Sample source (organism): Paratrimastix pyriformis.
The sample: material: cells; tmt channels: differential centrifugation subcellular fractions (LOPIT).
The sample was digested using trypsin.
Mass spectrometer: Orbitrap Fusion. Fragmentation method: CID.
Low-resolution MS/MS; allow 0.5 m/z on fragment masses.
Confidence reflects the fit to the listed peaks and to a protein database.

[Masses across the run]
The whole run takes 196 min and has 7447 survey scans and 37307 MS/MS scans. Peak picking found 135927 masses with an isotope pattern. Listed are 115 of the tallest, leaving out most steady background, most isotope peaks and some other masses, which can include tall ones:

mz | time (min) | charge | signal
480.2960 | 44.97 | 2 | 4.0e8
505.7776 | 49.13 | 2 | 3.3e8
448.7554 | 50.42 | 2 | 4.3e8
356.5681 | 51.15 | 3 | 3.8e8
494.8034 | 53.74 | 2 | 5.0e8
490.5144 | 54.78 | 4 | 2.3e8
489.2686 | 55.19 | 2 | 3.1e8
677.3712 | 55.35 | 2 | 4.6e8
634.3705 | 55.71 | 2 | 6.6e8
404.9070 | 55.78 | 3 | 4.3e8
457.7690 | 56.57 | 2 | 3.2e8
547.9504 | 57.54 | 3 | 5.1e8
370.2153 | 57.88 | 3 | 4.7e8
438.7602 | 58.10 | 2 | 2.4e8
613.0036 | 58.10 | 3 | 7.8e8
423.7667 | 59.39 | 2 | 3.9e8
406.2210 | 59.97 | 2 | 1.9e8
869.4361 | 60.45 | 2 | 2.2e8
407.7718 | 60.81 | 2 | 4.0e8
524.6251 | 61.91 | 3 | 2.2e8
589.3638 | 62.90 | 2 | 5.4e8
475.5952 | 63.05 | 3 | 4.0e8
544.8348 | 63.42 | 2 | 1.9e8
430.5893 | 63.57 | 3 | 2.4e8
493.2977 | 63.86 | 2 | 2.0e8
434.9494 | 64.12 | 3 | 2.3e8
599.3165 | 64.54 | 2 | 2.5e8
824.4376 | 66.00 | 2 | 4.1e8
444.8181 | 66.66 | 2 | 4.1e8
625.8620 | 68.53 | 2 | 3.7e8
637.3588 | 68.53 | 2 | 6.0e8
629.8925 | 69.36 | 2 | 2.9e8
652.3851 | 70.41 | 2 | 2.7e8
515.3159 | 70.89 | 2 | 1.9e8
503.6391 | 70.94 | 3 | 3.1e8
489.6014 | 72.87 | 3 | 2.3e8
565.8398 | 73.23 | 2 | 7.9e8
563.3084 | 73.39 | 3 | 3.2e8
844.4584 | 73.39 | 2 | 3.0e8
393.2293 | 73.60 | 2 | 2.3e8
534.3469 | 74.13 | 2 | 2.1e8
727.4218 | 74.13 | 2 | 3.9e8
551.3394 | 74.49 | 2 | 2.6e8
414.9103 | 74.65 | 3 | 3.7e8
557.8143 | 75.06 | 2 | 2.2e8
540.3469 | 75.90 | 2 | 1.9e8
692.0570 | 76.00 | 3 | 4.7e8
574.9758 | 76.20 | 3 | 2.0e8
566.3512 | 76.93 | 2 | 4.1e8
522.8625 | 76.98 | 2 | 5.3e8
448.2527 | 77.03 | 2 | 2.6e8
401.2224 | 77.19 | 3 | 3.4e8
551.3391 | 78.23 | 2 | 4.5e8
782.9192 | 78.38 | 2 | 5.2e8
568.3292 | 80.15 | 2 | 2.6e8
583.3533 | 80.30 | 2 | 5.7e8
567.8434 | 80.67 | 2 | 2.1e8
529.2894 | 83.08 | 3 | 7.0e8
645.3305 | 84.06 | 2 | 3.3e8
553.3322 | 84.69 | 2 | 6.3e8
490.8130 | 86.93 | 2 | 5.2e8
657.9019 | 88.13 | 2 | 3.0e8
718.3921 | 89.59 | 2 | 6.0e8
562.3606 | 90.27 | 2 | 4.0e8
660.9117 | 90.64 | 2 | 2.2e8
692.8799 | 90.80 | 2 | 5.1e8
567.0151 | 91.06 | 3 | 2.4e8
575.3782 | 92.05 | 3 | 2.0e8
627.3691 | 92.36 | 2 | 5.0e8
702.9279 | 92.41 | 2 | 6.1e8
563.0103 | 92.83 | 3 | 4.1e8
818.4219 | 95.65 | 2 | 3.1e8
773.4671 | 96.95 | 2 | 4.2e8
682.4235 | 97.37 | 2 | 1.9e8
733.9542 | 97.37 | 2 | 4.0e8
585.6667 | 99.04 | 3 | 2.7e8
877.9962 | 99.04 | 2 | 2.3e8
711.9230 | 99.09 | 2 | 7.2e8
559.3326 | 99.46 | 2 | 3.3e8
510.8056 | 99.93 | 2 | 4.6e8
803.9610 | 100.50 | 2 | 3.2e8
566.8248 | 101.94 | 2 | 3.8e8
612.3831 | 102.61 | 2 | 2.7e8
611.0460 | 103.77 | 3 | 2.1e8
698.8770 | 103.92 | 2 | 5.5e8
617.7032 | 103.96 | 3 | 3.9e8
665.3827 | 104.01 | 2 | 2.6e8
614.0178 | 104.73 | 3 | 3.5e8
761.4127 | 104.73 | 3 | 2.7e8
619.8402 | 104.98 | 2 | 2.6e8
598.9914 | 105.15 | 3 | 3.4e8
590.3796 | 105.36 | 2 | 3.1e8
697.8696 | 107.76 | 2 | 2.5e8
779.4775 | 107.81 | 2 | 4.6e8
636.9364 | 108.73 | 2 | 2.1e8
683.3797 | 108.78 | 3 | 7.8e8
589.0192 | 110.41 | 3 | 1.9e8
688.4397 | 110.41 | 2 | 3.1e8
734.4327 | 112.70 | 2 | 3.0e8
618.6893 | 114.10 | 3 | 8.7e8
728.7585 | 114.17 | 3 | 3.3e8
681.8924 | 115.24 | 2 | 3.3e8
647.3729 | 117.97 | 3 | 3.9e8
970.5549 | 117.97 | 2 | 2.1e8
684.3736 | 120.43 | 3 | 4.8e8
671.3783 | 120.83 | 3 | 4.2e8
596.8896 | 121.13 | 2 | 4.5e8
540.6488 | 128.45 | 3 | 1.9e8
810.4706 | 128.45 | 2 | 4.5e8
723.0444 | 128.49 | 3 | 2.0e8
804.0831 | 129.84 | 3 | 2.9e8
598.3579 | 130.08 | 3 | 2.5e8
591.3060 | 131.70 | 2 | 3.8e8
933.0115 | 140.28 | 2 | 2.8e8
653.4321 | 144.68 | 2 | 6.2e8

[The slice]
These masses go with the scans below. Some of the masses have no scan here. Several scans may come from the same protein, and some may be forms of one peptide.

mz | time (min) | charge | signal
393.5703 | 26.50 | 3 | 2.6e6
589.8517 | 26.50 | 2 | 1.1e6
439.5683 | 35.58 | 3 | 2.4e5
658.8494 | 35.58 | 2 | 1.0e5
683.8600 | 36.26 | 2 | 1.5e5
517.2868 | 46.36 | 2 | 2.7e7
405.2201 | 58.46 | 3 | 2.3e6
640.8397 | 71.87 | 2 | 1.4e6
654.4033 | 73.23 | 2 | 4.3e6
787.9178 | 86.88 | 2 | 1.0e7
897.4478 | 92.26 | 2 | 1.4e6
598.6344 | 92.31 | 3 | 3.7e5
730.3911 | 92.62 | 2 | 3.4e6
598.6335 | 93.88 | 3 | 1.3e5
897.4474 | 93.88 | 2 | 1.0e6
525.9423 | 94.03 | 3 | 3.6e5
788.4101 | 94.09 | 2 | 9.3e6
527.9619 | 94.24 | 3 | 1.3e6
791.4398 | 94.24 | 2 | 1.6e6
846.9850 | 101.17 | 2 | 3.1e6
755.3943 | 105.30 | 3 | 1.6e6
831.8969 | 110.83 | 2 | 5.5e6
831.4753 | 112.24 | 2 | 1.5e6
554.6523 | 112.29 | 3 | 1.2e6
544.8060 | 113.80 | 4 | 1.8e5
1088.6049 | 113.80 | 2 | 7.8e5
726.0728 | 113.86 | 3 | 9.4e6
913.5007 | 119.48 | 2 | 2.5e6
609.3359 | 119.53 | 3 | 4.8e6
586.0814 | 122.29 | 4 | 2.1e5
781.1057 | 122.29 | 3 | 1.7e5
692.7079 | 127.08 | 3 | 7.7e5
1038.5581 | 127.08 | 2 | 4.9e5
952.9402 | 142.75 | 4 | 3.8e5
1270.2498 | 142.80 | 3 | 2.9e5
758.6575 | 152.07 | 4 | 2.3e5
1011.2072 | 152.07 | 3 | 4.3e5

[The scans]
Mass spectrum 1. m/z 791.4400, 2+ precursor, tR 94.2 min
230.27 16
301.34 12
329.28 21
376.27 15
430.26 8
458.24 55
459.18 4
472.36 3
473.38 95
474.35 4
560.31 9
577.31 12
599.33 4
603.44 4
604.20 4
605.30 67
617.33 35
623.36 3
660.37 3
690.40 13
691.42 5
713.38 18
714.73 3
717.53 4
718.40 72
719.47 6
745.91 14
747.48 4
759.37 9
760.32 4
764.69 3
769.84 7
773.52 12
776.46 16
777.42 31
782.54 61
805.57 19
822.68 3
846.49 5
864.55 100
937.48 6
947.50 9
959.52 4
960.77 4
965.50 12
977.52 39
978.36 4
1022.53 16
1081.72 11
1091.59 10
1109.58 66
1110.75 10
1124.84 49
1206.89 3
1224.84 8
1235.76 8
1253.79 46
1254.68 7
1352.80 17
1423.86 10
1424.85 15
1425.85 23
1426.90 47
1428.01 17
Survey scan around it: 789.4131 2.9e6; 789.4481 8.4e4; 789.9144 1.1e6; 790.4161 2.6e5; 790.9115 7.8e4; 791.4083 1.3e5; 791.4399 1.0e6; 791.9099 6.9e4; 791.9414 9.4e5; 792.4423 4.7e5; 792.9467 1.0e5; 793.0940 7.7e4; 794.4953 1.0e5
Assigned peaks: 376.27: y1 +K(+229.16), 473.38: y2 +P, 560.31: y3 +S, 617.33: y4 +G, 777.42: y5 +C(+57.02), 864.55: y6 +S, 977.52: y7 +I, 1124.84: y8 +F, 1253.79: y9 +E, 329.28: b1 +(+229.16)-V, 458.24: b2 +E, 605.30: b3 +F, 718.40: b4 +I, 805.57: b5 +S, 965.50: b6 +C(+57.02), 1022.53: b7 +G, 1109.58: b8 +S, 599.33: y4-H2O, 759.37: y5-H2O, 846.49: y6-H2O, 959.52: y7-H2O, 947.50: b6-H2O, 1091.59: b8-H2O, 301.34: a1, 430.26: a2, 577.31: a3, 690.40: a4, 937.48: a6, 782.54: precursor-H2O^2, 459.18: b2+i, 474.35: y2+i, 719.47: b4+i, 978.36: y7+i, 1110.75: b8+i, 1254.68: y9+i
First choice: (+229.16)-VEFISC(+57.02)GSPK(+229.16) [secure]
Protein: dihydropyrimidine dehydrogenase (NADP(+)) (PAPYR_2780, A0ABQ8UP25)

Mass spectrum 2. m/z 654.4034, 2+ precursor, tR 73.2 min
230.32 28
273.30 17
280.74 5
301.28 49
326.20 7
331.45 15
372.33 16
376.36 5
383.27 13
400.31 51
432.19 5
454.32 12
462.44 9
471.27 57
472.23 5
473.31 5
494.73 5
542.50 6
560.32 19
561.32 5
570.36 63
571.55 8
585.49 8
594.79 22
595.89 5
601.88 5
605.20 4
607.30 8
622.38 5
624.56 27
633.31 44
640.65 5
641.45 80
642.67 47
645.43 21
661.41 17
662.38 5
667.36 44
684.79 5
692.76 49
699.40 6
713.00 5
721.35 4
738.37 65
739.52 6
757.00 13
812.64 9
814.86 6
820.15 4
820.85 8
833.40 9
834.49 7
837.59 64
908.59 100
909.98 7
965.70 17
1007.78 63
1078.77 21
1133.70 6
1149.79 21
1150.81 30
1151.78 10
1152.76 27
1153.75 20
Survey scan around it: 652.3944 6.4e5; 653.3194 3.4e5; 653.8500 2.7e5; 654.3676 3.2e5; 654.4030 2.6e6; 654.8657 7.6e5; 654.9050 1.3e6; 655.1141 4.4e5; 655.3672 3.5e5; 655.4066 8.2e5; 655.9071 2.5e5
Assigned peaks: 471.27: y5, 667.36: y7 +PV, 738.37: y8 +A, 908.59: y10 +AV, 1007.78: y11 +V, 301.28: b1 +(+229.16)-A, 641.45: b5, 965.70: b9, 1133.70: b11 +PA, 326.20: y3-NH3, 721.35: y8-NH3, 273.30: a1, 372.33: a2, 542.50: a4, 383.27: y4-NH3 or b2-NH3, 400.31: y4 or b2, 454.32: y5-NH3 or b3-NH3, 570.36: y6 or b4, 837.59: y9 or b7, 645.43: precursor-H2O^2, 472.23: y5+i, 739.52: y8+i
First choice: (+229.16)-AVAVAPVAGPAR [secure]
Protein: PH domain-containing protein (PAPYR_9573, A0ABQ8UC73)

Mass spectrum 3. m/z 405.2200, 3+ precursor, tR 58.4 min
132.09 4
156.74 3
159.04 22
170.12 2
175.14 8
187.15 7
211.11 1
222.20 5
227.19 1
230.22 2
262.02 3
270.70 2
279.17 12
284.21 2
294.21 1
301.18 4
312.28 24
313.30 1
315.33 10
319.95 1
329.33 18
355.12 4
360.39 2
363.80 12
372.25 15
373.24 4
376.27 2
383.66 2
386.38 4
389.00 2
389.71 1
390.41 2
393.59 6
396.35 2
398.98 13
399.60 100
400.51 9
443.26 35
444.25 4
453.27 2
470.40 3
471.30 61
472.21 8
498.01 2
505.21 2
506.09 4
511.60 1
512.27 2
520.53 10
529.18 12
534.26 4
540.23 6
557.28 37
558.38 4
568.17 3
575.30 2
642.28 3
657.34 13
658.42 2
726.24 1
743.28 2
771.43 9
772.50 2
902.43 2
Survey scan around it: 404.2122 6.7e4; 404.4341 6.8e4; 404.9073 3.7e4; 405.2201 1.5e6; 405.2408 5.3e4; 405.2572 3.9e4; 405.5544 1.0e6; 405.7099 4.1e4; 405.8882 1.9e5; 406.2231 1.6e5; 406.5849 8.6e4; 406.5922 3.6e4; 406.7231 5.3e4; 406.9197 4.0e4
Assigned peaks: 175.14: y1 +R, 312.28: y2 +H, 156.74: y2^2, 443.26: y3 +M, 222.20: y3^2, 557.28: y4 +N, 279.17: y4^2, 471.30: b3 +(+229.16)-VAA, 657.34: b4 +W, 771.43: b5 +N, 386.38: b5^2, 520.53: b7^2 +MH, 540.23: y4-NH3, 301.18: a1, 329.33: b1 or b4^2, 372.25: y5^2 or a2, 399.60: precursor-H2O^3, 159.04: imm(W), 444.25: y3+i, 472.21: b3+i, 558.38: y4+i, 658.42: b4+i, 772.50: b5+i
First choice: (+229.16)-VAAWNMHR [secure]
Protein: dihydropyrimidine dehydrogenase (NADP(+)) (PAPYR_2780, A0ABQ8UP25)

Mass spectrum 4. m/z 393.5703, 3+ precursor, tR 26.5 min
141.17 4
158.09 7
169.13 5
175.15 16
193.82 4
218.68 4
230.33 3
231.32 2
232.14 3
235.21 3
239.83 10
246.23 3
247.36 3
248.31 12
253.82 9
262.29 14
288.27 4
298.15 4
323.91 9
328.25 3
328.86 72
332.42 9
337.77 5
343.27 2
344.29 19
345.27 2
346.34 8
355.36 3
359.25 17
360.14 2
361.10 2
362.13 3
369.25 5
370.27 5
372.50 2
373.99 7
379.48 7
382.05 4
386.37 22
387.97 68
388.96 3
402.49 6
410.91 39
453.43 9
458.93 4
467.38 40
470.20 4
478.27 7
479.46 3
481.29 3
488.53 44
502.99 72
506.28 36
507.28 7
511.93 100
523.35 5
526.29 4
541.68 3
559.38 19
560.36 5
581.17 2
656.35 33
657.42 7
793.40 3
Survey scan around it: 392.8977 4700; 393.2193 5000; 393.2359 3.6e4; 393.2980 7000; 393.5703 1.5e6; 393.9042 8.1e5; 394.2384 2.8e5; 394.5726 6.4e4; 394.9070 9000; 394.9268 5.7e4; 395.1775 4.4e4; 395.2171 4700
Assigned peaks: 175.15: y1 +R, 246.23: y2 +A, 359.25: y3 +L, 559.38: y5 +AE, 656.35: y6 +P, 328.86: y6^2, 793.40: y7 +H, 386.37: b1 +(+229.16)-R, 523.35: b2 +H, 262.29: b2^2, 346.34: b4^2 +PA, 410.91: b5^2 +E, 467.38: b6^2 +L, 502.99: b7^2 +A, 158.09: y1-NH3, 387.97: precursor-H2O^3, 360.14: y3+i, 560.36: y5+i, 657.42: y6+i
First choice: (+229.16)-RHPAELAR [secure]
Protein: Glycosyl hydrolase family 13 catalytic domain-containing protein (PAPYR_8354, A0ABQ8UEV0)

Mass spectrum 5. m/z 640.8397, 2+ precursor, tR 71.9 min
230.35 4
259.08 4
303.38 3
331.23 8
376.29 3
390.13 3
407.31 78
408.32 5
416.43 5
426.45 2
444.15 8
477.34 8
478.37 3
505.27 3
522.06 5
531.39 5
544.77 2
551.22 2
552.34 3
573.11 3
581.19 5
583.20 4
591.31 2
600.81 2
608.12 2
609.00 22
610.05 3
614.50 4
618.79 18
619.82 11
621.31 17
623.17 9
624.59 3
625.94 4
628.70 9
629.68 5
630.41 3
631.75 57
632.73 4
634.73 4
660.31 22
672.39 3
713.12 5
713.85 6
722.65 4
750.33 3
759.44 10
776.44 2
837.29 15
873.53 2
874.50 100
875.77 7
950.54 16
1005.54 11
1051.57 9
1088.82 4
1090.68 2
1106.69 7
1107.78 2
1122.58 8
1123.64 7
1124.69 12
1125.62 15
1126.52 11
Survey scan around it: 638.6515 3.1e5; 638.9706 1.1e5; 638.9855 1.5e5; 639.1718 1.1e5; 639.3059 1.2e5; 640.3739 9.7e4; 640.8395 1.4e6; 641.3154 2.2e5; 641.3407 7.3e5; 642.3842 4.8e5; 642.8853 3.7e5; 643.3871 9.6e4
Assigned peaks: 407.31: y3 +MTR, 621.31: y5 +VD, 750.33: y6 +E, 837.29: y7 +S, 950.54: y8 +I, 331.23: b1 +(+229.16)-T, 531.39: b3 +IS, 660.31: b4 +E, 759.44: b5 +V, 874.50: b6 +D, 1005.54: b7 +M, 1106.69: b8 +T, 259.08: y2-NH3, 390.13: y3-NH3, 505.27: y4-NH3, 426.45: b2-H2O, 303.38: a1, 416.43: a2, 631.75: precursor-H2O^2, 408.32: y3+i, 1107.78: b8+i
First choice: (+229.16)-TISEVDMTR [secure]
Protein: dihydropyrimidine dehydrogenase (NADP(+)) (PAPYR_2780, A0ABQ8UP25)

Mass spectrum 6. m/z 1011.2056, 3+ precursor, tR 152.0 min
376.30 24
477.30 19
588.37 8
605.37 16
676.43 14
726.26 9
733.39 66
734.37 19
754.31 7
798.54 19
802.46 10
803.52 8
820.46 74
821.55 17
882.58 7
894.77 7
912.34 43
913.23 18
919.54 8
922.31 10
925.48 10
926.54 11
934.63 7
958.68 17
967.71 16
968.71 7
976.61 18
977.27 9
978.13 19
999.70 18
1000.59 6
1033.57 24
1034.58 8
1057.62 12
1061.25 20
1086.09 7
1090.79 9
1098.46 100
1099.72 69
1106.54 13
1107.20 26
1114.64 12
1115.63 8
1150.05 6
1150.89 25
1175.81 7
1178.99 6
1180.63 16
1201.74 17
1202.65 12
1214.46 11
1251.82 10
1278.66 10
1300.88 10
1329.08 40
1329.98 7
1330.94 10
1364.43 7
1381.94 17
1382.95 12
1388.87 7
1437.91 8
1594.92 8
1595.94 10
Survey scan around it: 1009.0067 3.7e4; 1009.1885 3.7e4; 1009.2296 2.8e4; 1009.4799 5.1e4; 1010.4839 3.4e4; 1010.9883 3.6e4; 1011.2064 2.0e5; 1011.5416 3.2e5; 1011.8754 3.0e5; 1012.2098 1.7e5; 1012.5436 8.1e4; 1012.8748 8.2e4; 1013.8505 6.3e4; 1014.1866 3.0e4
Assigned peaks: 376.30: y1 +K(+229.16), 477.30: y2 +T, 605.37: y3 +Q, 676.43: y4 +A, 733.39: y5 +G, 820.46: y6 +S, 919.54: y7 +V, 976.61: y8 +G, 1033.57: y9 +G, 1180.63: y10 +F, 1251.82: y11 +A, 967.71: y18^2, 726.26: b5, 912.34: b7 +SV, 1098.46: b8 +W, 1594.92: b14, 926.54: b16^2 +WA, 1106.54: b20^2, 1150.05: b21^2 +S, 1214.46: b23^2 +GA, 1329.08: b25^2 +QT, 588.37: y3-NH3, 802.46: y6-H2O, 958.68: y18-H2O^2 or y8-H2O, 734.37: y5+i, 821.55: y6+i, 913.23: b7+i, 1034.58: y9+i, 1595.94: b14+i
First choice: (+229.16)-VNPDASVWPSVGGVWAFGGVSGAQTK(+229.16) [secure]
Protein: dihydropyrimidine dehydrogenase (NADP(+)) (PAPYR_2780, A0ABQ8UP25)

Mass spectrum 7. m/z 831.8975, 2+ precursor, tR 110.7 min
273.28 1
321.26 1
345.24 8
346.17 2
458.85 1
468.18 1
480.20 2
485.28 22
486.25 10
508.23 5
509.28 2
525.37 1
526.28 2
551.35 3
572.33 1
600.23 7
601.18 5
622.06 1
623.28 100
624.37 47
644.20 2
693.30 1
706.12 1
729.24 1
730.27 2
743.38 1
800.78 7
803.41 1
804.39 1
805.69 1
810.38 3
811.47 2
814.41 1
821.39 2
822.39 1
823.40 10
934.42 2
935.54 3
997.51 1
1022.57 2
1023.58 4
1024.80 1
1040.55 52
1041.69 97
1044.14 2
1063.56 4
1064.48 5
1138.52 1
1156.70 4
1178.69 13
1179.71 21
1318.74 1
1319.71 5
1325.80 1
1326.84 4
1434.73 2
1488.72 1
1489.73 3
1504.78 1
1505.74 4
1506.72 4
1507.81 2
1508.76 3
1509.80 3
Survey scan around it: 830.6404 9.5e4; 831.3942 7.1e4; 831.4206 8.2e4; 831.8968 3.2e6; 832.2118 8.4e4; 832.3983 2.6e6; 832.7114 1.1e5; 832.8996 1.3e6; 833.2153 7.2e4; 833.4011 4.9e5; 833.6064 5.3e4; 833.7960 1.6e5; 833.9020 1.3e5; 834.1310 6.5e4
Assigned peaks: 485.28: y3 +FYR, 600.23: y4 +D, 1040.55: y8, 345.24: b1 +(+229.16)-D, 508.23: b2 +Y, 623.28: b3 +D, 821.39: b5 +PT, 934.42: b6 +I, 1063.56: b7 +E, 1178.69: b8 +D, 1488.72: b10 +FY, 1023.58: y8-NH3, 509.28: b2+i, 624.37: b3+i, 822.39: b5+i
First choice: (+229.16)-DYDPTIEDFYR [secure]
Protein: Ras small GTPase (PAPYR_6412, A0ABQ8UJA1)

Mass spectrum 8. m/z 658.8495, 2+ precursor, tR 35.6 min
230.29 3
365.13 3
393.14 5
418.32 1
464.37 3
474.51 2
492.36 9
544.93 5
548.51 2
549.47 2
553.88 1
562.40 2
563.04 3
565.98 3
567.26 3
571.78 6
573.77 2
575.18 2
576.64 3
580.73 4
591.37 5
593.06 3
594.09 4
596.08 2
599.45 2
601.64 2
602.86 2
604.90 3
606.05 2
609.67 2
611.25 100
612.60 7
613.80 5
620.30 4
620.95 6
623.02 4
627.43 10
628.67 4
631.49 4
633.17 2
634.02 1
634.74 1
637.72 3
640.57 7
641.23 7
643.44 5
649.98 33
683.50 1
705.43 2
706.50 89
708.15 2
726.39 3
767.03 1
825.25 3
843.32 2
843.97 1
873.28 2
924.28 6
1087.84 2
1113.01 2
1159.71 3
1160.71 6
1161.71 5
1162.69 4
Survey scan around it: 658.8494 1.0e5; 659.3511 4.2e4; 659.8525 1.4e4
Assigned peaks: 611.25: y5, 726.39: y6 +D, 393.14: b1 +(+229.16)-Y, 492.36: b2 +V, 591.37: b3 +V, 706.50: b4 +D, 843.32: b5 +H, 708.15: y6-H2O, 365.13: a1, 464.37: a2, 649.98: precursor-H2O^2
First choice: (+229.16)-YVVDHGQNR [secure]
Protein: dihydropyrimidine dehydrogenase (NADP(+)) (PAPYR_2780, A0ABQ8UP25)

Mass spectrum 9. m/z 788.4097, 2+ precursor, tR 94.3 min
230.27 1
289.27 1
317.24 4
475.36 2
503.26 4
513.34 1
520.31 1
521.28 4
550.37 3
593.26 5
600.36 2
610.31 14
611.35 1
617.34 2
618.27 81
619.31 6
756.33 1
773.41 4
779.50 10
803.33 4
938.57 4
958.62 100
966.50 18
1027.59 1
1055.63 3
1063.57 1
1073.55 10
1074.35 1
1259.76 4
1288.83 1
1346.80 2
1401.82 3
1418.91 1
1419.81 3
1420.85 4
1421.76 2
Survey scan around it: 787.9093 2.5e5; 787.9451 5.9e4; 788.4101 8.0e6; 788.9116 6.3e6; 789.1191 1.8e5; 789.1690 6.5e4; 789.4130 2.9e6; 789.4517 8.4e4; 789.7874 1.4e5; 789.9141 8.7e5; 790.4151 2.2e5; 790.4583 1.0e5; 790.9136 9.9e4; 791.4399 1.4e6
Assigned peaks: 513.34: y4, 610.31: y5 +P, 773.41: y6 +Y, 958.62: y8 +GQ, 1073.55: y9 +N(+0.98), 1259.76: y10 +W, 317.24: b1 +(+229.16)-S, 503.26: b2 +W, 618.27: b3 +N(+0.98), 803.33: b5 +GQ, 966.50: b6 +Y, 1063.57: b7 +P, 1401.82: b10 +PQL, 593.26: y5-NH3, 1055.63: y9-H2O, 600.36: b3-H2O, 289.27: a1, 475.36: a2, 938.57: a6, 779.50: precursor-H2O^2, 611.35: y5+i, 619.31: b3+i, 1074.35: y9+i
First choice: (+229.16)-SWN(+0.98)GQYPPQLR [secure]
Protein: dihydropyrimidine dehydrogenase (NADP(+)) (PAPYR_2780, A0ABQ8UP25)

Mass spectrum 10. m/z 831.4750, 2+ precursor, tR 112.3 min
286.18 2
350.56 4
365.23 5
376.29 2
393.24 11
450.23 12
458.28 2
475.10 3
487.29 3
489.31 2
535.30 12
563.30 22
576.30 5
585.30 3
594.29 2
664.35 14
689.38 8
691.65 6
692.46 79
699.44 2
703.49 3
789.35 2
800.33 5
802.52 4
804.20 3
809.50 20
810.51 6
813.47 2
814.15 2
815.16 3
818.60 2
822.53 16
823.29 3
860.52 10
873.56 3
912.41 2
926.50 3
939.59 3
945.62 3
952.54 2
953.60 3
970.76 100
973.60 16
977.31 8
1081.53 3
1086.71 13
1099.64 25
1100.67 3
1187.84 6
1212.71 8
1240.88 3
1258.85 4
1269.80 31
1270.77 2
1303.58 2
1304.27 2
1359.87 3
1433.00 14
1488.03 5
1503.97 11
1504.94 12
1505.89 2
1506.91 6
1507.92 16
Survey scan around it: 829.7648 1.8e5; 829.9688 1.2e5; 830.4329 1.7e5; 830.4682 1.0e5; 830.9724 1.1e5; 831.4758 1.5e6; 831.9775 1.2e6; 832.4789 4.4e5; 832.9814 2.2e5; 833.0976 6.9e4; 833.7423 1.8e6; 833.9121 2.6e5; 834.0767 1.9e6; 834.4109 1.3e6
Assigned peaks: 576.30: y5, 689.38: y6 +L, 802.52: y7 +L, 873.56: y8 +A, 970.76: y9 +P, 1099.64: y10 +E, 1212.71: y11 +L, 1269.80: y12 +G, 393.24: b1 +(+229.16)-Y, 450.23: b2 +G, 563.30: b3 +L, 692.46: b4 +E, 789.35: b5 +P, 860.52: b6 +A, 973.60: b7 +L, 1086.71: b8 +L, 1187.84: b9 +T, 1258.85: b10 +A, 1359.87: b11 +T, 286.18: y2-NH3, 458.28: y4-NH3, 952.54: y9-H2O, 953.60: y9-NH3, 1240.88: b10-H2O, 365.23: a1, 535.30: a3, 664.35: a4, 945.62: a7, 822.53: precursor-H2O^2, 1100.67: y10+i, 1270.77: y12+i
First choice: (+229.16)-YGLEPALLTATQR [secure]
Protein: Regulator of MON1-CCZ1 complex N-terminal domain-containing protein (PAPYR_3464, A0ABQ8UPP9)

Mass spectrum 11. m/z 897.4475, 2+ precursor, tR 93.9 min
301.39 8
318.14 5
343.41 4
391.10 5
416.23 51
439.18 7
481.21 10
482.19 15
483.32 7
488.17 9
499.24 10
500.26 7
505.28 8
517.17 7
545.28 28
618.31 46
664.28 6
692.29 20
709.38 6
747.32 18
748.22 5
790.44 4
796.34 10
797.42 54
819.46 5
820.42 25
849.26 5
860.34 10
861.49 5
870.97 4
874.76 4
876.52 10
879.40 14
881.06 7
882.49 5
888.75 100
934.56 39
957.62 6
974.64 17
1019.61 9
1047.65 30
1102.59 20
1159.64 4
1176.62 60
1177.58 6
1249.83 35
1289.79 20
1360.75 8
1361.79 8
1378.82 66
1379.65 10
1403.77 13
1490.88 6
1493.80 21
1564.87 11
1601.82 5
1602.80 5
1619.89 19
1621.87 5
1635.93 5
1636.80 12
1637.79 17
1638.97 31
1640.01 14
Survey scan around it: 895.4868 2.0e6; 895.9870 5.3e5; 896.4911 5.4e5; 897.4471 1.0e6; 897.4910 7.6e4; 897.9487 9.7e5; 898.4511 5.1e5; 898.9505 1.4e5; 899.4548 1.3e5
Assigned peaks: 391.10: y3 +SER, 505.28: y4 +N, 618.31: y5 +L, 747.32: y6 +E, 860.34: y7 +I, 974.64: y8 +N, 1102.59: y9 +Q, 1249.83: y10 +F, 1378.82: y11 +E, 1493.80: y12 +N(+0.98), 301.39: b1 +(+229.16)-A, 416.23: b2 +N(+0.98), 545.28: b3 +E, 692.29: b4 +F, 820.42: b5 +Q, 934.56: b6 +N, 1047.65: b7 +I, 1176.62: b8 +E, 1289.79: b9 +L, 1403.77: b10 +N, 1490.88: b11 +S, 1619.89: b12 +E, 957.62: y8-NH3, 1360.75: y11-H2O, 1361.79: y11-NH3, 1159.64: b8-NH3, 1601.82: b12-H2O, 517.17: a3, 664.28: a4, 1019.61: a7, 488.17: y8^2 or y4-NH3, 888.75: precursor-H2O^2, 748.22: y6+i, 861.49: y7+i, 1177.58: b8+i, 1379.65: y11+i
First choice: (+229.16)-AN(+0.98)EFQNIELNSER [secure]
Protein: dihydropyrimidine dehydrogenase (NADP(+)) (PAPYR_2780, A0ABQ8UP25)

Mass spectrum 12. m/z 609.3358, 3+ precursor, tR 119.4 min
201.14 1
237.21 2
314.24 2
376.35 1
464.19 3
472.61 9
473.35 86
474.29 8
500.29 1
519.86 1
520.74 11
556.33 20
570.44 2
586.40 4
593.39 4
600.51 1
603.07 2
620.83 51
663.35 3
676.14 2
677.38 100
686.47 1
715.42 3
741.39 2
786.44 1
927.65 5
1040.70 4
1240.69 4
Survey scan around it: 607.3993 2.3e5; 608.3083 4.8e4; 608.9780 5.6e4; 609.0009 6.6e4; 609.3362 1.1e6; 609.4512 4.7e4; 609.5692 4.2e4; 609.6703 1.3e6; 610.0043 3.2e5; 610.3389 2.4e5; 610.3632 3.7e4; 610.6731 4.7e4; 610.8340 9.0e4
Assigned peaks: 376.35: y1 +K(+229.16), 473.35: y2 +P, 586.40: y3 +I, 715.42: y4 +E, 741.39: b4, 927.65: b5 +W, 464.19: b5^2, 1040.70: b6 +L, 520.74: b6^2, 556.33: b7^2 +A, 1240.69: b8 +E, 620.83: b8^2, 677.38: b9^2 +I
First choice: (+229.16)-NM(+15.99)SYWLAEIPK(+229.16) [secure]
Protein: dihydropyrimidine dehydrogenase (NADP(+)) (PAPYR_2780, A0ABQ8UP25)

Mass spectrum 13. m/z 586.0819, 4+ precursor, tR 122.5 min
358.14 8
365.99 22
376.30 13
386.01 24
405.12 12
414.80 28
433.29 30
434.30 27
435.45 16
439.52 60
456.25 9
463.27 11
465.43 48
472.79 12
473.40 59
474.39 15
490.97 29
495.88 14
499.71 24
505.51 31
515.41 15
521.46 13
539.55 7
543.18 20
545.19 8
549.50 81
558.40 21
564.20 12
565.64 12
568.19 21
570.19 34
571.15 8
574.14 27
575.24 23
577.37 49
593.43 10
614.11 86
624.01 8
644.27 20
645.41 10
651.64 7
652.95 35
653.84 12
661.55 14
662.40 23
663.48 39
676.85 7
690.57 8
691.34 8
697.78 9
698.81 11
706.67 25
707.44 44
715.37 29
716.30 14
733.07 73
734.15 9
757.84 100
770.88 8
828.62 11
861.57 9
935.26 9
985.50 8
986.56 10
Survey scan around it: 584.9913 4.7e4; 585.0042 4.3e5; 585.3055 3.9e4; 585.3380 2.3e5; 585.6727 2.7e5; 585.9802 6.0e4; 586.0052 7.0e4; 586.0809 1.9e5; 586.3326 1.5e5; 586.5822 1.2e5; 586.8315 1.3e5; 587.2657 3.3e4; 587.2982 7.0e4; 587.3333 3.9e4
Assigned peaks: 376.30: y1 +K(+229.16), 473.40: y2 +P, 439.52: y5^2 +PC(+57.02)M(+15.99), 614.11: y8^2 +VHI, 663.48: y9^2 +V, 757.84: y11^2 +TS, 505.51: y11^3, 644.27: b4, 715.37: b5 +A, 828.62: b6 +I, 558.40: b9^2 +TSV, 676.85: b11^2 +VH, 733.07: b12^2 +I, 861.57: b14^2 +PC(+57.02), 935.26: b15^2 +M(+15.99), 549.50: b9-H2O^2, 474.39: y2+i, 645.41: b4+i, 716.30: b5+i
First choice: (+229.16)-ETLAAITSVVHIPC(+57.02)M(+15.99)PK(+229.16) [secure]
Protein: dihydropyrimidine dehydrogenase (NADP(+)) (PAPYR_2780, A0ABQ8UP25)

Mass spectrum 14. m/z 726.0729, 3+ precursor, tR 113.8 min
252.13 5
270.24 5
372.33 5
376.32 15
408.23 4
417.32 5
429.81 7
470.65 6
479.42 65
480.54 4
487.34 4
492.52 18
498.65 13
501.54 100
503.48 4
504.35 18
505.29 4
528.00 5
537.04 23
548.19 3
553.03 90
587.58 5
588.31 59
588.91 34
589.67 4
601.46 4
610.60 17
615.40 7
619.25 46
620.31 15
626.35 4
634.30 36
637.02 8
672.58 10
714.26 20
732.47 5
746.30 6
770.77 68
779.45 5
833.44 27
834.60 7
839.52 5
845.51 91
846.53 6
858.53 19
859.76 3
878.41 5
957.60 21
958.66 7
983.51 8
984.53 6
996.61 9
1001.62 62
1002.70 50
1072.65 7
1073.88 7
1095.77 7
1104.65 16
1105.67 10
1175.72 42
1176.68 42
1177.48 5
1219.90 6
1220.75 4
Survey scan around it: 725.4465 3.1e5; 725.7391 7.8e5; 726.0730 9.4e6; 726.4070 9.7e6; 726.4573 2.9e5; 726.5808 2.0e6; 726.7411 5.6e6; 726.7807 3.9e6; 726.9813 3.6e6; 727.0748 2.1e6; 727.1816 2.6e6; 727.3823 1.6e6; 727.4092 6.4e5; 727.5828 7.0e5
Assigned peaks: 376.32: y1 +K(+229.16), 504.35: y2 +Q, 619.25: y3 +D, 732.47: y4 +I, 833.44: y5 +T, 417.32: y5^2, 1001.62: y7 +PA, 501.54: y7^2, 1072.65: y8 +A, 537.04: y8^2, 610.60: y9^2 +F, 615.40: b4, 858.53: b7 +GAD, 957.60: b8 +V, 479.42: b8^2, 1104.65: b9 +F, 553.03: b9^2, 1175.72: b10 +A, 588.31: b10^2, 637.02: b11^2 +P, 672.58: b12^2 +A, 779.45: b14^2 +TI, 487.34: y2-NH3, 983.51: y7-H2O, 505.29: y2+i, 620.31: y3+i, 834.60: y5+i, 958.66: b8+i, 984.53: y7-H2O+i, 1002.70: y7+i, 1105.67: b9+i
First choice: (+229.16)-GSQIGADVFAPATIDQK(+229.16) [secure]
Protein: dihydropyrimidine dehydrogenase (NADP(+)) (PAPYR_2780, A0ABQ8UP25)

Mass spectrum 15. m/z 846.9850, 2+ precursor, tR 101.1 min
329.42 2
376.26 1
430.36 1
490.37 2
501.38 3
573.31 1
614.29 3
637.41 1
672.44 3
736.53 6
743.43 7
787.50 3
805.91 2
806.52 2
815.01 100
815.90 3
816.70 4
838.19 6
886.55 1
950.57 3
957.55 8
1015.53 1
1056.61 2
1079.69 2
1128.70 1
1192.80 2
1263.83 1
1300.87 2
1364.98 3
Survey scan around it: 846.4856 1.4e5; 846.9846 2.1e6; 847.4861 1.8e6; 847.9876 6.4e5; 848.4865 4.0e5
Assigned peaks: 376.26: y1 +K(+229.16), 490.37: y2 +N, 637.41: y3 +M(+15.99), 736.53: y4 +V, 950.57: y6 +VD, 1079.69: y7 +E, 1364.98: y10 +TAL, 430.36: b2 +(+229.16)-VT, 501.38: b3 +A, 614.29: b4 +L, 743.43: b5 +E, 957.55: b7 +VD, 1056.61: b8 +V, 1300.87: b10-NH3, 838.19: precursor-H2O^2
First choice: (+229.16)-VTALEVDVM(+15.99)NK(+229.16) [secure]
Protein: dihydropyrimidine dehydrogenase (NADP(+)) (PAPYR_2780, A0ABQ8UP25)

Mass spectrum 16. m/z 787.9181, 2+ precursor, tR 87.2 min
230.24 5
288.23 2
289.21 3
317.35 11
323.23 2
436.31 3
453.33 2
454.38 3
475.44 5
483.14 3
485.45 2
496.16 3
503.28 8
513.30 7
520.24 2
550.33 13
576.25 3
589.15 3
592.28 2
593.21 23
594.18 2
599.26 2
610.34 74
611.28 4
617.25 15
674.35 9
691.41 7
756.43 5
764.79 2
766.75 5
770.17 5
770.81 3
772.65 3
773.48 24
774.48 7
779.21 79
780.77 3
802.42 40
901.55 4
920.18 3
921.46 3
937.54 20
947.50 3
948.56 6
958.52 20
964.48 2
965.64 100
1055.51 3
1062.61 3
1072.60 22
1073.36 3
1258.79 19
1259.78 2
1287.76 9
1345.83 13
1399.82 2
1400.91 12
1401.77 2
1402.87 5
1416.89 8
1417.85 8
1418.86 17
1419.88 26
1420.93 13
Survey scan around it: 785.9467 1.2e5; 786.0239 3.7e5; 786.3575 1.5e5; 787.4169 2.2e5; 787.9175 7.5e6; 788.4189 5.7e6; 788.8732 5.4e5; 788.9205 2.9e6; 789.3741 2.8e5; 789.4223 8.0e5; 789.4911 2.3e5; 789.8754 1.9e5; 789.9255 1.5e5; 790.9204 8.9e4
Compared with scan 9, this peptide measures about 0.98 Da lighter. The peaks in common include that scan's b1, b2, y4, y5, y6 and y8.
Assigned peaks: 288.23: y2 +LR, 513.30: y4 +PQ, 610.34: y5 +P, 773.48: y6 +Y, 901.55: y7 +Q, 958.52: y8 +G, 1072.60: y9 +N, 1258.79: y10 +W, 317.35: b1 +(+229.16)-S, 503.28: b2 +W, 617.25: b3 +N, 674.35: b4 +G, 802.42: b5 +Q, 965.64: b6 +Y, 1062.61: b7 +P, 1287.76: b9 +PQ, 1400.91: b10 +L, 756.43: y6-NH3, 1055.51: y9-NH3, 485.45: b2-H2O, 599.26: b3-H2O, 947.50: b6-H2O, 948.56: b6-NH3, 289.21: a1, 475.44: a2, 937.54: a6, 779.21: precursor-H2O^2, 611.28: y5+i, 1259.78: y10+i, 1401.77: b10+i
First choice: (+229.16)-SWNGQYPPQLR [secure]
Protein: dihydropyrimidine dehydrogenase (NADP(+)) (PAPYR_2780, A0ABQ8UP25)

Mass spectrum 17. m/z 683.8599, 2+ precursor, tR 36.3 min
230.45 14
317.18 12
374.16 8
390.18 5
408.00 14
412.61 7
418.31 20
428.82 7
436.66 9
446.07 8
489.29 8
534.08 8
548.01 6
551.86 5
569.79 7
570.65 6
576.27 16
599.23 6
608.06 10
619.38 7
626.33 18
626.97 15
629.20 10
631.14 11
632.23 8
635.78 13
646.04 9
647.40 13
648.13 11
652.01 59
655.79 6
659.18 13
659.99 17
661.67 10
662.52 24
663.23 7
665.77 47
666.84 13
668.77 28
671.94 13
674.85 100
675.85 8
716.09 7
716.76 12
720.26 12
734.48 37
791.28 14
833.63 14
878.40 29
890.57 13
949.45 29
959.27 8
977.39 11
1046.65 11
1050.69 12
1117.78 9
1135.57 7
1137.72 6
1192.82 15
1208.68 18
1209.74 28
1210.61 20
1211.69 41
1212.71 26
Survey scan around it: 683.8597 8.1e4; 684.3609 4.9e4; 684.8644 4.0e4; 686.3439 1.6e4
Assigned peaks: 534.08: y6, 720.26: y8 +SV, 791.28: y9 +A, 878.40: y10 +S, 949.45: y11 +A, 1050.69: y12 +T, 317.18: b1 +(+229.16)-S, 418.31: b2 +T, 489.29: b3 +A, 576.27: b4 +S, 647.40: b5 +A, 734.48: b6 +S, 833.63: b7 +V, 890.57: b8 +G, 977.39: b9 +S, 1135.57: b11 +SA, 1046.65: b10-H2O, 619.38: a5, 674.85: precursor-H2O^2
First choice: (+229.16)-STASASVGSSAGR [secure]
Protein: Regulator of MON1-CCZ1 complex N-terminal domain-containing protein (PAPYR_3464, A0ABQ8UPP9)

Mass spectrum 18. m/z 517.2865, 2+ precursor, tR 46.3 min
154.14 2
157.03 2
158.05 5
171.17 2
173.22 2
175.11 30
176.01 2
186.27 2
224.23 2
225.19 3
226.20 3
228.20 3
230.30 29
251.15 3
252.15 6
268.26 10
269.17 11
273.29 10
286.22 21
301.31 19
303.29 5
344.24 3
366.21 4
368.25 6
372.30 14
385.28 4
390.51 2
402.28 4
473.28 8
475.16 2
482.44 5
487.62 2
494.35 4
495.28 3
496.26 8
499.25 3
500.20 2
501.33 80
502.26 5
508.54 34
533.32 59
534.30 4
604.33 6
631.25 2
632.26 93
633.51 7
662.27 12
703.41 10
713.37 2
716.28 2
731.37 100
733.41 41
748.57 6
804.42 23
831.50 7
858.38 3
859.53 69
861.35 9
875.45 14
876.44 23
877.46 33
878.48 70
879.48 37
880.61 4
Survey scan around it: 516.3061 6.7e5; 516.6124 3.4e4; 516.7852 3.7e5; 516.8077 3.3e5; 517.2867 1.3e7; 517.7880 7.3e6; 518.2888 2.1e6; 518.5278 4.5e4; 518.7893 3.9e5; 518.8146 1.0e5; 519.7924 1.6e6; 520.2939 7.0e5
Assigned peaks: 175.11: y1 +R, 303.29: y2 +Q, 402.28: y3 +V, 533.32: y4 +M, 662.27: y5 +E, 733.41: y6 +A, 301.31: b1 +(+229.16)-A, 372.30: b2 +A, 501.33: b3 +E, 632.26: b4 +M, 731.37: b5 +V, 859.53: b6 +Q, 158.05: y1-NH3, 286.22: y2-NH3, 385.28: y3-NH3, 713.37: b5-H2O, 273.29: a1, 344.24: a2, 473.28: a3, 604.33: a4, 703.41: a5, 831.50: a6, 508.54: precursor-H2O^2, 502.26: b3+i, 534.30: y4+i
First choice: (+229.16)-AAEMVQR [secure]
Protein: dihydropyrimidine dehydrogenase (NADP(+)) (PAPYR_2780, A0ABQ8UP25)

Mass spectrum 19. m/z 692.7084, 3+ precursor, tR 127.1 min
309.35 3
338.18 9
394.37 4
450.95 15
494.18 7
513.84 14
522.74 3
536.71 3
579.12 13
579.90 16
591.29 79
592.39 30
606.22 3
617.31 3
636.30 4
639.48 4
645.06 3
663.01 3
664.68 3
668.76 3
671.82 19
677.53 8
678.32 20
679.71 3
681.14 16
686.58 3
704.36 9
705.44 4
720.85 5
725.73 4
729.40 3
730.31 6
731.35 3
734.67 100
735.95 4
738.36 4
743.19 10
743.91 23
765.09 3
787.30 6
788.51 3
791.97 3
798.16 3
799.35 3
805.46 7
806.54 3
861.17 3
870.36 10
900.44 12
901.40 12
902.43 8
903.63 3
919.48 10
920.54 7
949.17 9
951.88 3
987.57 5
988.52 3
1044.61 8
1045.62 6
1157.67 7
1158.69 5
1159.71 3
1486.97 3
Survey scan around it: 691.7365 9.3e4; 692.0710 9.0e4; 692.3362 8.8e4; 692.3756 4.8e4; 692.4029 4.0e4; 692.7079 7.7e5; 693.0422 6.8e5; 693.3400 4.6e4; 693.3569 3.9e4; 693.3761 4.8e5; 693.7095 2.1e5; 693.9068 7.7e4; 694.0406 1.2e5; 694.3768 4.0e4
Assigned peaks: 338.18: y2 +YR, 494.18: y4 +GV, 591.29: y5 +P, 704.36: y6 +I, 805.46: y7 +T, 919.48: y8 +N, 730.31: b5, 787.30: b6 +G, 900.44: b7 +I, 450.95: b7^2, 987.57: b8 +S, 1044.61: b9 +G, 522.74: b9^2, 1157.67: b10 +I, 579.12: b10^2, 743.19: b13^2 +NTI, 791.97: b14^2 +P, 870.36: b16^2 +GV, 513.84: b9-H2O^2, 734.67: b13-H2O^2, 678.32: b12-H2O^2 or b12-NH3^2, 592.39: y5+i, 705.44: y6+i, 731.35: b5+i, 806.54: y7+i, 920.54: y8+i, 988.52: b8+i, 1045.62: b9+i, 1158.69: b10+i
First choice: (+229.16)-EGGAWGISGINTIPGVYR [secure]
Protein: dihydropyrimidine dehydrogenase (NADP(+)) (PAPYR_2780, A0ABQ8UP25)

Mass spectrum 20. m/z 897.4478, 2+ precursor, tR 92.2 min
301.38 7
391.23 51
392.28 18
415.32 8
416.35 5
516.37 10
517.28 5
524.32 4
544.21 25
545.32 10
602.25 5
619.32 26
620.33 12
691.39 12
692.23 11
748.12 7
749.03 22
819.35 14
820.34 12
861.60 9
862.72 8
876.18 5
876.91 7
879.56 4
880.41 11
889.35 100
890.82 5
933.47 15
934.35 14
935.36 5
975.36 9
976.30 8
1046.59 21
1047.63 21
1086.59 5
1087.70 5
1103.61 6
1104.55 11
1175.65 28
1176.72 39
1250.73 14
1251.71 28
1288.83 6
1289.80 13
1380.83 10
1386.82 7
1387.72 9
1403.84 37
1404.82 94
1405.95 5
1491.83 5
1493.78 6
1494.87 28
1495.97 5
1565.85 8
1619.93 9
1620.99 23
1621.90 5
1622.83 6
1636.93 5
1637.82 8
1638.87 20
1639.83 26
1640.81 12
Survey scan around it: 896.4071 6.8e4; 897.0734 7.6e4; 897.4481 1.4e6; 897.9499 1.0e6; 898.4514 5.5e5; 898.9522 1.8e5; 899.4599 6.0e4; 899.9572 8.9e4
Same precursor as scan 11, but 2 min earlier. A modification may sit on another residue here, which would move the fragments between the two sites. The peaks in common include scan 11's b1, b10, b12, y3 and y12.
Assigned peaks: 391.23: y3 +SER, 619.32: y5 +LN(+0.98), 861.60: y7 +IE, 975.36: y8 +N, 1103.61: y9 +Q, 1250.73: y10 +F, 1493.78: y12 +NE, 301.38: b1 +(+229.16)-A, 415.32: b2 +N, 544.21: b3 +E, 691.39: b4 +F, 819.35: b5 +Q, 933.47: b6 +N, 1046.59: b7 +I, 1175.65: b8 +E, 1288.83: b9 +L, 1403.84: b10 +N(+0.98), 1619.93: b12 +SE, 602.25: y5-NH3, 1086.59: y9-NH3, 1386.82: b10-NH3, 516.37: a3, 889.35: precursor-NH3^2, 392.28: y3+i, 545.32: b3+i, 620.33: y5+i
First choice: (+229.16)-ANEFQNIELN(+0.98)SER [secure]
Protein: dihydropyrimidine dehydrogenase (NADP(+)) (PAPYR_2780, A0ABQ8UP25)

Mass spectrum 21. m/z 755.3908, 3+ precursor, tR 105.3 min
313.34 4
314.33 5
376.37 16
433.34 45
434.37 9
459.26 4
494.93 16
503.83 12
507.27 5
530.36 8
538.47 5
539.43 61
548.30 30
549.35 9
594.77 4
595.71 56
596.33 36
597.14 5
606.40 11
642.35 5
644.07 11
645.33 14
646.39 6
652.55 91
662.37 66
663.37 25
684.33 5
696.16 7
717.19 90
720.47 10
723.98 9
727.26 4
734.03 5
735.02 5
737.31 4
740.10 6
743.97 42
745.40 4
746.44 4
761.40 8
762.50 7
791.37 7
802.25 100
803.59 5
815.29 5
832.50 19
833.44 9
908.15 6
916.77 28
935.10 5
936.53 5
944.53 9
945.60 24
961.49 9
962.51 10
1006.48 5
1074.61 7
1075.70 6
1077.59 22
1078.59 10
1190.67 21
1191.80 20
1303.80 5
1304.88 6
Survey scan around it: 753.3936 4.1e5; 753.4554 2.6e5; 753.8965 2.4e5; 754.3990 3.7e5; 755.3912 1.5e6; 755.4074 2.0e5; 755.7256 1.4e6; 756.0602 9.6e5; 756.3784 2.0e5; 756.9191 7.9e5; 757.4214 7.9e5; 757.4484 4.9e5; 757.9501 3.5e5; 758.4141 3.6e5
Assigned peaks: 376.37: y1 +K(+229.16), 433.34: y2 +G, 548.30: y3 +D, 662.37: y4 +N, 761.40: y5 +V, 832.50: y6 +A, 961.49: y7 +E, 1074.61: y8 +I, 720.47: b5, 791.37: b6 +A, 1006.48: b9 +GSA, 503.83: b9^2, 1077.59: b10 +A, 539.43: b10^2, 1190.67: b11 +I, 595.71: b11^2, 1303.80: b12 +I, 652.55: b12^2, 717.19: b13^2 +E, 802.25: b15^2 +AV, 916.77: b17^2 +ND, 645.33: y4-NH3, 944.53: y7-NH3, 494.93: b9-H2O^2, 530.36: y3-H2O or b10-H2O^2, 434.37: y2+i, 549.35: y3+i, 646.39: y4-NH3+i, 663.37: y4+i, 833.44: y6+i, 1078.59: b10+i, 1191.80: b11+i
First choice: (+229.16)-TGGDC(+57.02)AGSAAIIEAVNDGK(+229.16) [secure]
Protein: dihydropyrimidine dehydrogenase (NADP(+)) (PAPYR_2780, A0ABQ8UP25)

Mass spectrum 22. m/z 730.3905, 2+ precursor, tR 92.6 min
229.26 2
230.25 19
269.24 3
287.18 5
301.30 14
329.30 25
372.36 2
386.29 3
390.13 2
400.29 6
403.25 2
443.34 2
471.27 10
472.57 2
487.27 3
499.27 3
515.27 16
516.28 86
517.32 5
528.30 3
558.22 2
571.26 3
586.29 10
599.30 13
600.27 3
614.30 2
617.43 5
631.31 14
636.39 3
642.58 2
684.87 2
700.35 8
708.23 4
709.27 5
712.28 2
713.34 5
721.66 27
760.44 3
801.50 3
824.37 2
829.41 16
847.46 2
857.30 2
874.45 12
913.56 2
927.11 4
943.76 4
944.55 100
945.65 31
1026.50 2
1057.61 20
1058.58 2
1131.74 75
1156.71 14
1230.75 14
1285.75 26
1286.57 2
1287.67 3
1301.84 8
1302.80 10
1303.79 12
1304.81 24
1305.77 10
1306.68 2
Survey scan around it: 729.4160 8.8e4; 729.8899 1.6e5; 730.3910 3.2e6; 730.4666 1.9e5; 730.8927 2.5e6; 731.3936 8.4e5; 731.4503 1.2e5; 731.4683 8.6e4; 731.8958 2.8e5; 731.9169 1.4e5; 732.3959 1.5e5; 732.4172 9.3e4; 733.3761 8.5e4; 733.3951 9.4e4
Assigned peaks: 403.25: y3 +VER, 516.28: y4 +I, 631.31: y5 +D, 760.44: y6 +E, 874.45: y7 +N, 1131.74: y9 +WA, 329.30: b1 +(+229.16)-V, 515.27: b2 +W, 586.29: b3 +A, 700.35: b4 +N, 829.41: b5 +E, 944.55: b6 +D, 1057.61: b7 +I, 1156.71: b8 +V, 1285.75: b9 +E, 287.18: y2-NH3, 386.29: y3-NH3, 499.27: y4-NH3, 301.30: a1, 487.27: a2, 801.50: a5, 721.66: precursor-H2O^2, 517.32: y4+i, 1058.58: b7+i, 1286.57: b9+i
First choice: (+229.16)-VWANEDIVER [secure]
Protein: Flavin reductase (PAPYR_4552, A0ABQ8UP58)

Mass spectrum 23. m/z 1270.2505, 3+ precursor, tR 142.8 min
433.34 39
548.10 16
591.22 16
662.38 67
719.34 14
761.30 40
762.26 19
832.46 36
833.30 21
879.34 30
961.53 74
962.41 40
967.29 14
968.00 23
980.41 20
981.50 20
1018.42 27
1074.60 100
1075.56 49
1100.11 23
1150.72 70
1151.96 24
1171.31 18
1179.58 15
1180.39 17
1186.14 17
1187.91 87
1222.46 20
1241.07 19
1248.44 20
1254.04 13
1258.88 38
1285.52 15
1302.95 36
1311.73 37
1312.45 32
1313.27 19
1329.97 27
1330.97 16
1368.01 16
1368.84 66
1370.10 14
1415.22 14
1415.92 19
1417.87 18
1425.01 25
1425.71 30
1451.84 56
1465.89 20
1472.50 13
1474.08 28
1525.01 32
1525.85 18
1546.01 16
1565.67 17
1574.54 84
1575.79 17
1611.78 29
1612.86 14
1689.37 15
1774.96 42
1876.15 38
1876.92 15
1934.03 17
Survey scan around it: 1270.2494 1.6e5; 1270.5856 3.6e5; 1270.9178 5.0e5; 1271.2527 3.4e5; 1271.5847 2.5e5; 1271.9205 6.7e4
Compared with scan 21, the neutral mass is about 1544.58 Da heavier. The peaks in common include scan 21's y2, y4, y5, y6, y7 and y8. Moved by the same mass, divided by the ion's charge: scan 21's b10^2 to 1311.73 (b22^2 here), b11^2 to 1368.01 (b23^2 here), b12^2 to 1425.01 (b24^2 here), b15^2 to 1574.54 (b27^2 here).
Assigned peaks: 433.34: y2 +GK(+229.16), 662.38: y4 +ND, 761.30: y5 +V, 832.46: y6 +A, 961.53: y7 +E, 1074.60: y8 +I, 1187.91: y9 +I, 1258.88: y10 +A, 1329.97: y11 +A, 1474.08: y13 +GS, 1934.03: y18, 1018.42: y19^2 +T, 1179.58: y21^2 +C(+57.02)Y, 1415.22: y25^2, 1465.89: y26^2 +T, 1546.01: y27^2 +C(+57.02), 591.22: b3 +(+229.16)-ETM, 719.34: b4 +Q, 879.34: b5 +C(+57.02), 980.41: b6 +T, 1150.72: b8 +GL, 1451.84: b10 +DW, 1611.78: b11 +C(+57.02), 1774.96: b12 +Y, 1876.15: b13 +T, 1311.73: b22^2, 1368.01: b23^2 +I, 1425.01: b24^2 +I, 1525.01: b26^2 +EA, 1574.54: b27^2 +V, 1302.95: b22-H2O^2, 762.26: y5+i, 833.30: y6+i, 962.41: y7+i, 1075.56: y8+i, 1330.97: y11+i, 1612.86: b11+i
First choice: (+229.16)-ETMQC(+57.02)TGLDWC(+57.02)YTGGDC(+57.02)AGSAAIIEAVNDGK(+229.16) [secure]
Protein: dihydropyrimidine dehydrogenase (NADP(+)) (PAPYR_2780, A0ABQ8UP25)

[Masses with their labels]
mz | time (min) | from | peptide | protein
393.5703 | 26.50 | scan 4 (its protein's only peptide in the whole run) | (+229.16)-RHPAELAR | Glycosyl hydrolase family 13 catalytic domain-containing protein (A0ABQ8UEV0) (rests on one peptide)
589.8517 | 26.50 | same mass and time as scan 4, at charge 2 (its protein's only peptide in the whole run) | (+229.16)-RHPAELAR | Glycosyl hydrolase family 13 catalytic domain-containing protein (A0ABQ8UEV0) (rests on one peptide)
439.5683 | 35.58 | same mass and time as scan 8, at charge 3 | (+229.16)-YVVDHGQNR | dihydropyrimidine dehydrogenase (NADP(+)) (A0ABQ8UP25)
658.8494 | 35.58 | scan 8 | (+229.16)-YVVDHGQNR | dihydropyrimidine dehydrogenase (NADP(+)) (A0ABQ8UP25)
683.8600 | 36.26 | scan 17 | (+229.16)-STASASVGSSAGR | Regulator of MON1-CCZ1 complex N-terminal domain-containing protein (A0ABQ8UPP9)
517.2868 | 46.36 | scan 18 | (+229.16)-AAEMVQR | dihydropyrimidine dehydrogenase (NADP(+)) (A0ABQ8UP25)
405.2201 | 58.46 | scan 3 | (+229.16)-VAAWNMHR | dihydropyrimidine dehydrogenase (NADP(+)) (A0ABQ8UP25)
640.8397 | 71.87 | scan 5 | (+229.16)-TISEVDMTR | dihydropyrimidine dehydrogenase (NADP(+)) (A0ABQ8UP25)
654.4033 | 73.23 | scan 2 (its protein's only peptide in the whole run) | (+229.16)-AVAVAPVAGPAR | PH domain-containing protein (A0ABQ8UC73) (rests on one peptide)
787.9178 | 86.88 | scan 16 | (+229.16)-SWNGQYPPQLR | dihydropyrimidine dehydrogenase (NADP(+)) (A0ABQ8UP25)
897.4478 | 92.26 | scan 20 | (+229.16)-ANEFQNIELN(+0.98)SER | dihydropyrimidine dehydrogenase (NADP(+)) (A0ABQ8UP25)
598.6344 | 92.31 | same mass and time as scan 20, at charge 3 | (+229.16)-ANEFQNIELN(+0.98)SER | dihydropyrimidine dehydrogenase (NADP(+)) (A0ABQ8UP25)
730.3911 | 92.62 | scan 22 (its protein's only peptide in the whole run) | (+229.16)-VWANEDIVER | Flavin reductase (A0ABQ8UP58) (rests on one peptide)
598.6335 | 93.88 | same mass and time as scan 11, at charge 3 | (+229.16)-AN(+0.98)EFQNIELNSER | dihydropyrimidine dehydrogenase (NADP(+)) (A0ABQ8UP25)
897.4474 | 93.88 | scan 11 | (+229.16)-AN(+0.98)EFQNIELNSER | dihydropyrimidine dehydrogenase (NADP(+)) (A0ABQ8UP25)
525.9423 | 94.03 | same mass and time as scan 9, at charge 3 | (+229.16)-SWN(+0.98)GQYPPQLR | dihydropyrimidine dehydrogenase (NADP(+)) (A0ABQ8UP25)
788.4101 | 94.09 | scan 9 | (+229.16)-SWN(+0.98)GQYPPQLR | dihydropyrimidine dehydrogenase (NADP(+)) (A0ABQ8UP25)
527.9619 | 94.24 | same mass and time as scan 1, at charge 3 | (+229.16)-VEFISC(+57.02)GSPK(+229.16) | dihydropyrimidine dehydrogenase (NADP(+)) (A0ABQ8UP25)
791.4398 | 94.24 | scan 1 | (+229.16)-VEFISC(+57.02)GSPK(+229.16) | dihydropyrimidine dehydrogenase (NADP(+)) (A0ABQ8UP25)
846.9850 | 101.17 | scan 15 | (+229.16)-VTALEVDVM(+15.99)NK(+229.16) | dihydropyrimidine dehydrogenase (NADP(+)) (A0ABQ8UP25)
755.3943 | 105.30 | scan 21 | (+229.16)-TGGDC(+57.02)AGSAAIIEAVNDGK(+229.16) | dihydropyrimidine dehydrogenase (NADP(+)) (A0ABQ8UP25)
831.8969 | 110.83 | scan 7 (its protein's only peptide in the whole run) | (+229.16)-DYDPTIEDFYR | Ras small GTPase (A0ABQ8UJA1) (rests on one peptide)
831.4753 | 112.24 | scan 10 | (+229.16)-YGLEPALLTATQR | Regulator of MON1-CCZ1 complex N-terminal domain-containing protein (A0ABQ8UPP9)
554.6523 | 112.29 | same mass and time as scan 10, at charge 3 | (+229.16)-YGLEPALLTATQR | Regulator of MON1-CCZ1 complex N-terminal domain-containing protein (A0ABQ8UPP9)
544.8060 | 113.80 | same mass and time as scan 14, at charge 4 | (+229.16)-GSQIGADVFAPATIDQK(+229.16) | dihydropyrimidine dehydrogenase (NADP(+)) (A0ABQ8UP25)
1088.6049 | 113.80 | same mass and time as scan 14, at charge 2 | (+229.16)-GSQIGADVFAPATIDQK(+229.16) | dihydropyrimidine dehydrogenase (NADP(+)) (A0ABQ8UP25)
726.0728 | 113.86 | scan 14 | (+229.16)-GSQIGADVFAPATIDQK(+229.16) | dihydropyrimidine dehydrogenase (NADP(+)) (A0ABQ8UP25)
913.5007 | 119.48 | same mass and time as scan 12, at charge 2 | (+229.16)-NM(+15.99)SYWLAEIPK(+229.16) | dihydropyrimidine dehydrogenase (NADP(+)) (A0ABQ8UP25)
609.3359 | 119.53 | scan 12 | (+229.16)-NM(+15.99)SYWLAEIPK(+229.16) | dihydropyrimidine dehydrogenase (NADP(+)) (A0ABQ8UP25)
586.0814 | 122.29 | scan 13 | (+229.16)-ETLAAITSVVHIPC(+57.02)M(+15.99)PK(+229.16) | dihydropyrimidine dehydrogenase (NADP(+)) (A0ABQ8UP25)
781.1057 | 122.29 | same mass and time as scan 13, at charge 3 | (+229.16)-ETLAAITSVVHIPC(+57.02)M(+15.99)PK(+229.16) | dihydropyrimidine dehydrogenase (NADP(+)) (A0ABQ8UP25)
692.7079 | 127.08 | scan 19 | (+229.16)-EGGAWGISGINTIPGVYR | dihydropyrimidine dehydrogenase (NADP(+)) (A0ABQ8UP25)
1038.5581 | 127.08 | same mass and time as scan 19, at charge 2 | (+229.16)-EGGAWGISGINTIPGVYR | dihydropyrimidine dehydrogenase (NADP(+)) (A0ABQ8UP25)
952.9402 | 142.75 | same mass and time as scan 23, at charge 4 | (+229.16)-ETMQC(+57.02)TGLDWC(+57.02)YTGGDC(+57.02)AGSAAIIEAVNDGK(+229.16) | dihydropyrimidine dehydrogenase (NADP(+)) (A0ABQ8UP25)
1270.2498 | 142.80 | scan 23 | (+229.16)-ETMQC(+57.02)TGLDWC(+57.02)YTGGDC(+57.02)AGSAAIIEAVNDGK(+229.16) | dihydropyrimidine dehydrogenase (NADP(+)) (A0ABQ8UP25)
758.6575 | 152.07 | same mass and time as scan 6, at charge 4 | (+229.16)-VNPDASVWPSVGGVWAFGGVSGAQTK(+229.16) | dihydropyrimidine dehydrogenase (NADP(+)) (A0ABQ8UP25)
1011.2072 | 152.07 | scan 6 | (+229.16)-VNPDASVWPSVGGVWAFGGVSGAQTK(+229.16) | dihydropyrimidine dehydrogenase (NADP(+)) (A0ABQ8UP25)

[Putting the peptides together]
- Scans 1, 3, 5, 6, 8, 9, 11, 12, 13, 14, 15, 16, 18, 19, 20, 21 and 23: 15 peptides of dihydropyrimidine dehydrogenase (NADP(+)) (PAPYR_2780, A0ABQ8UP25). These scans cover residues 379-388, 397-407, 413-421, 433-449, 458-496, 588-611, 711-727, 744-787, 864-874, 941-947 and 984-992 of its 1051 residues.
- Scans 10 and 17: 2 peptides of Regulator of MON1-CCZ1 complex N-terminal domain-containing protein (PAPYR_3464, A0ABQ8UPP9). These scans cover residues 561-573 and 1189-1201 of its 4200 residues.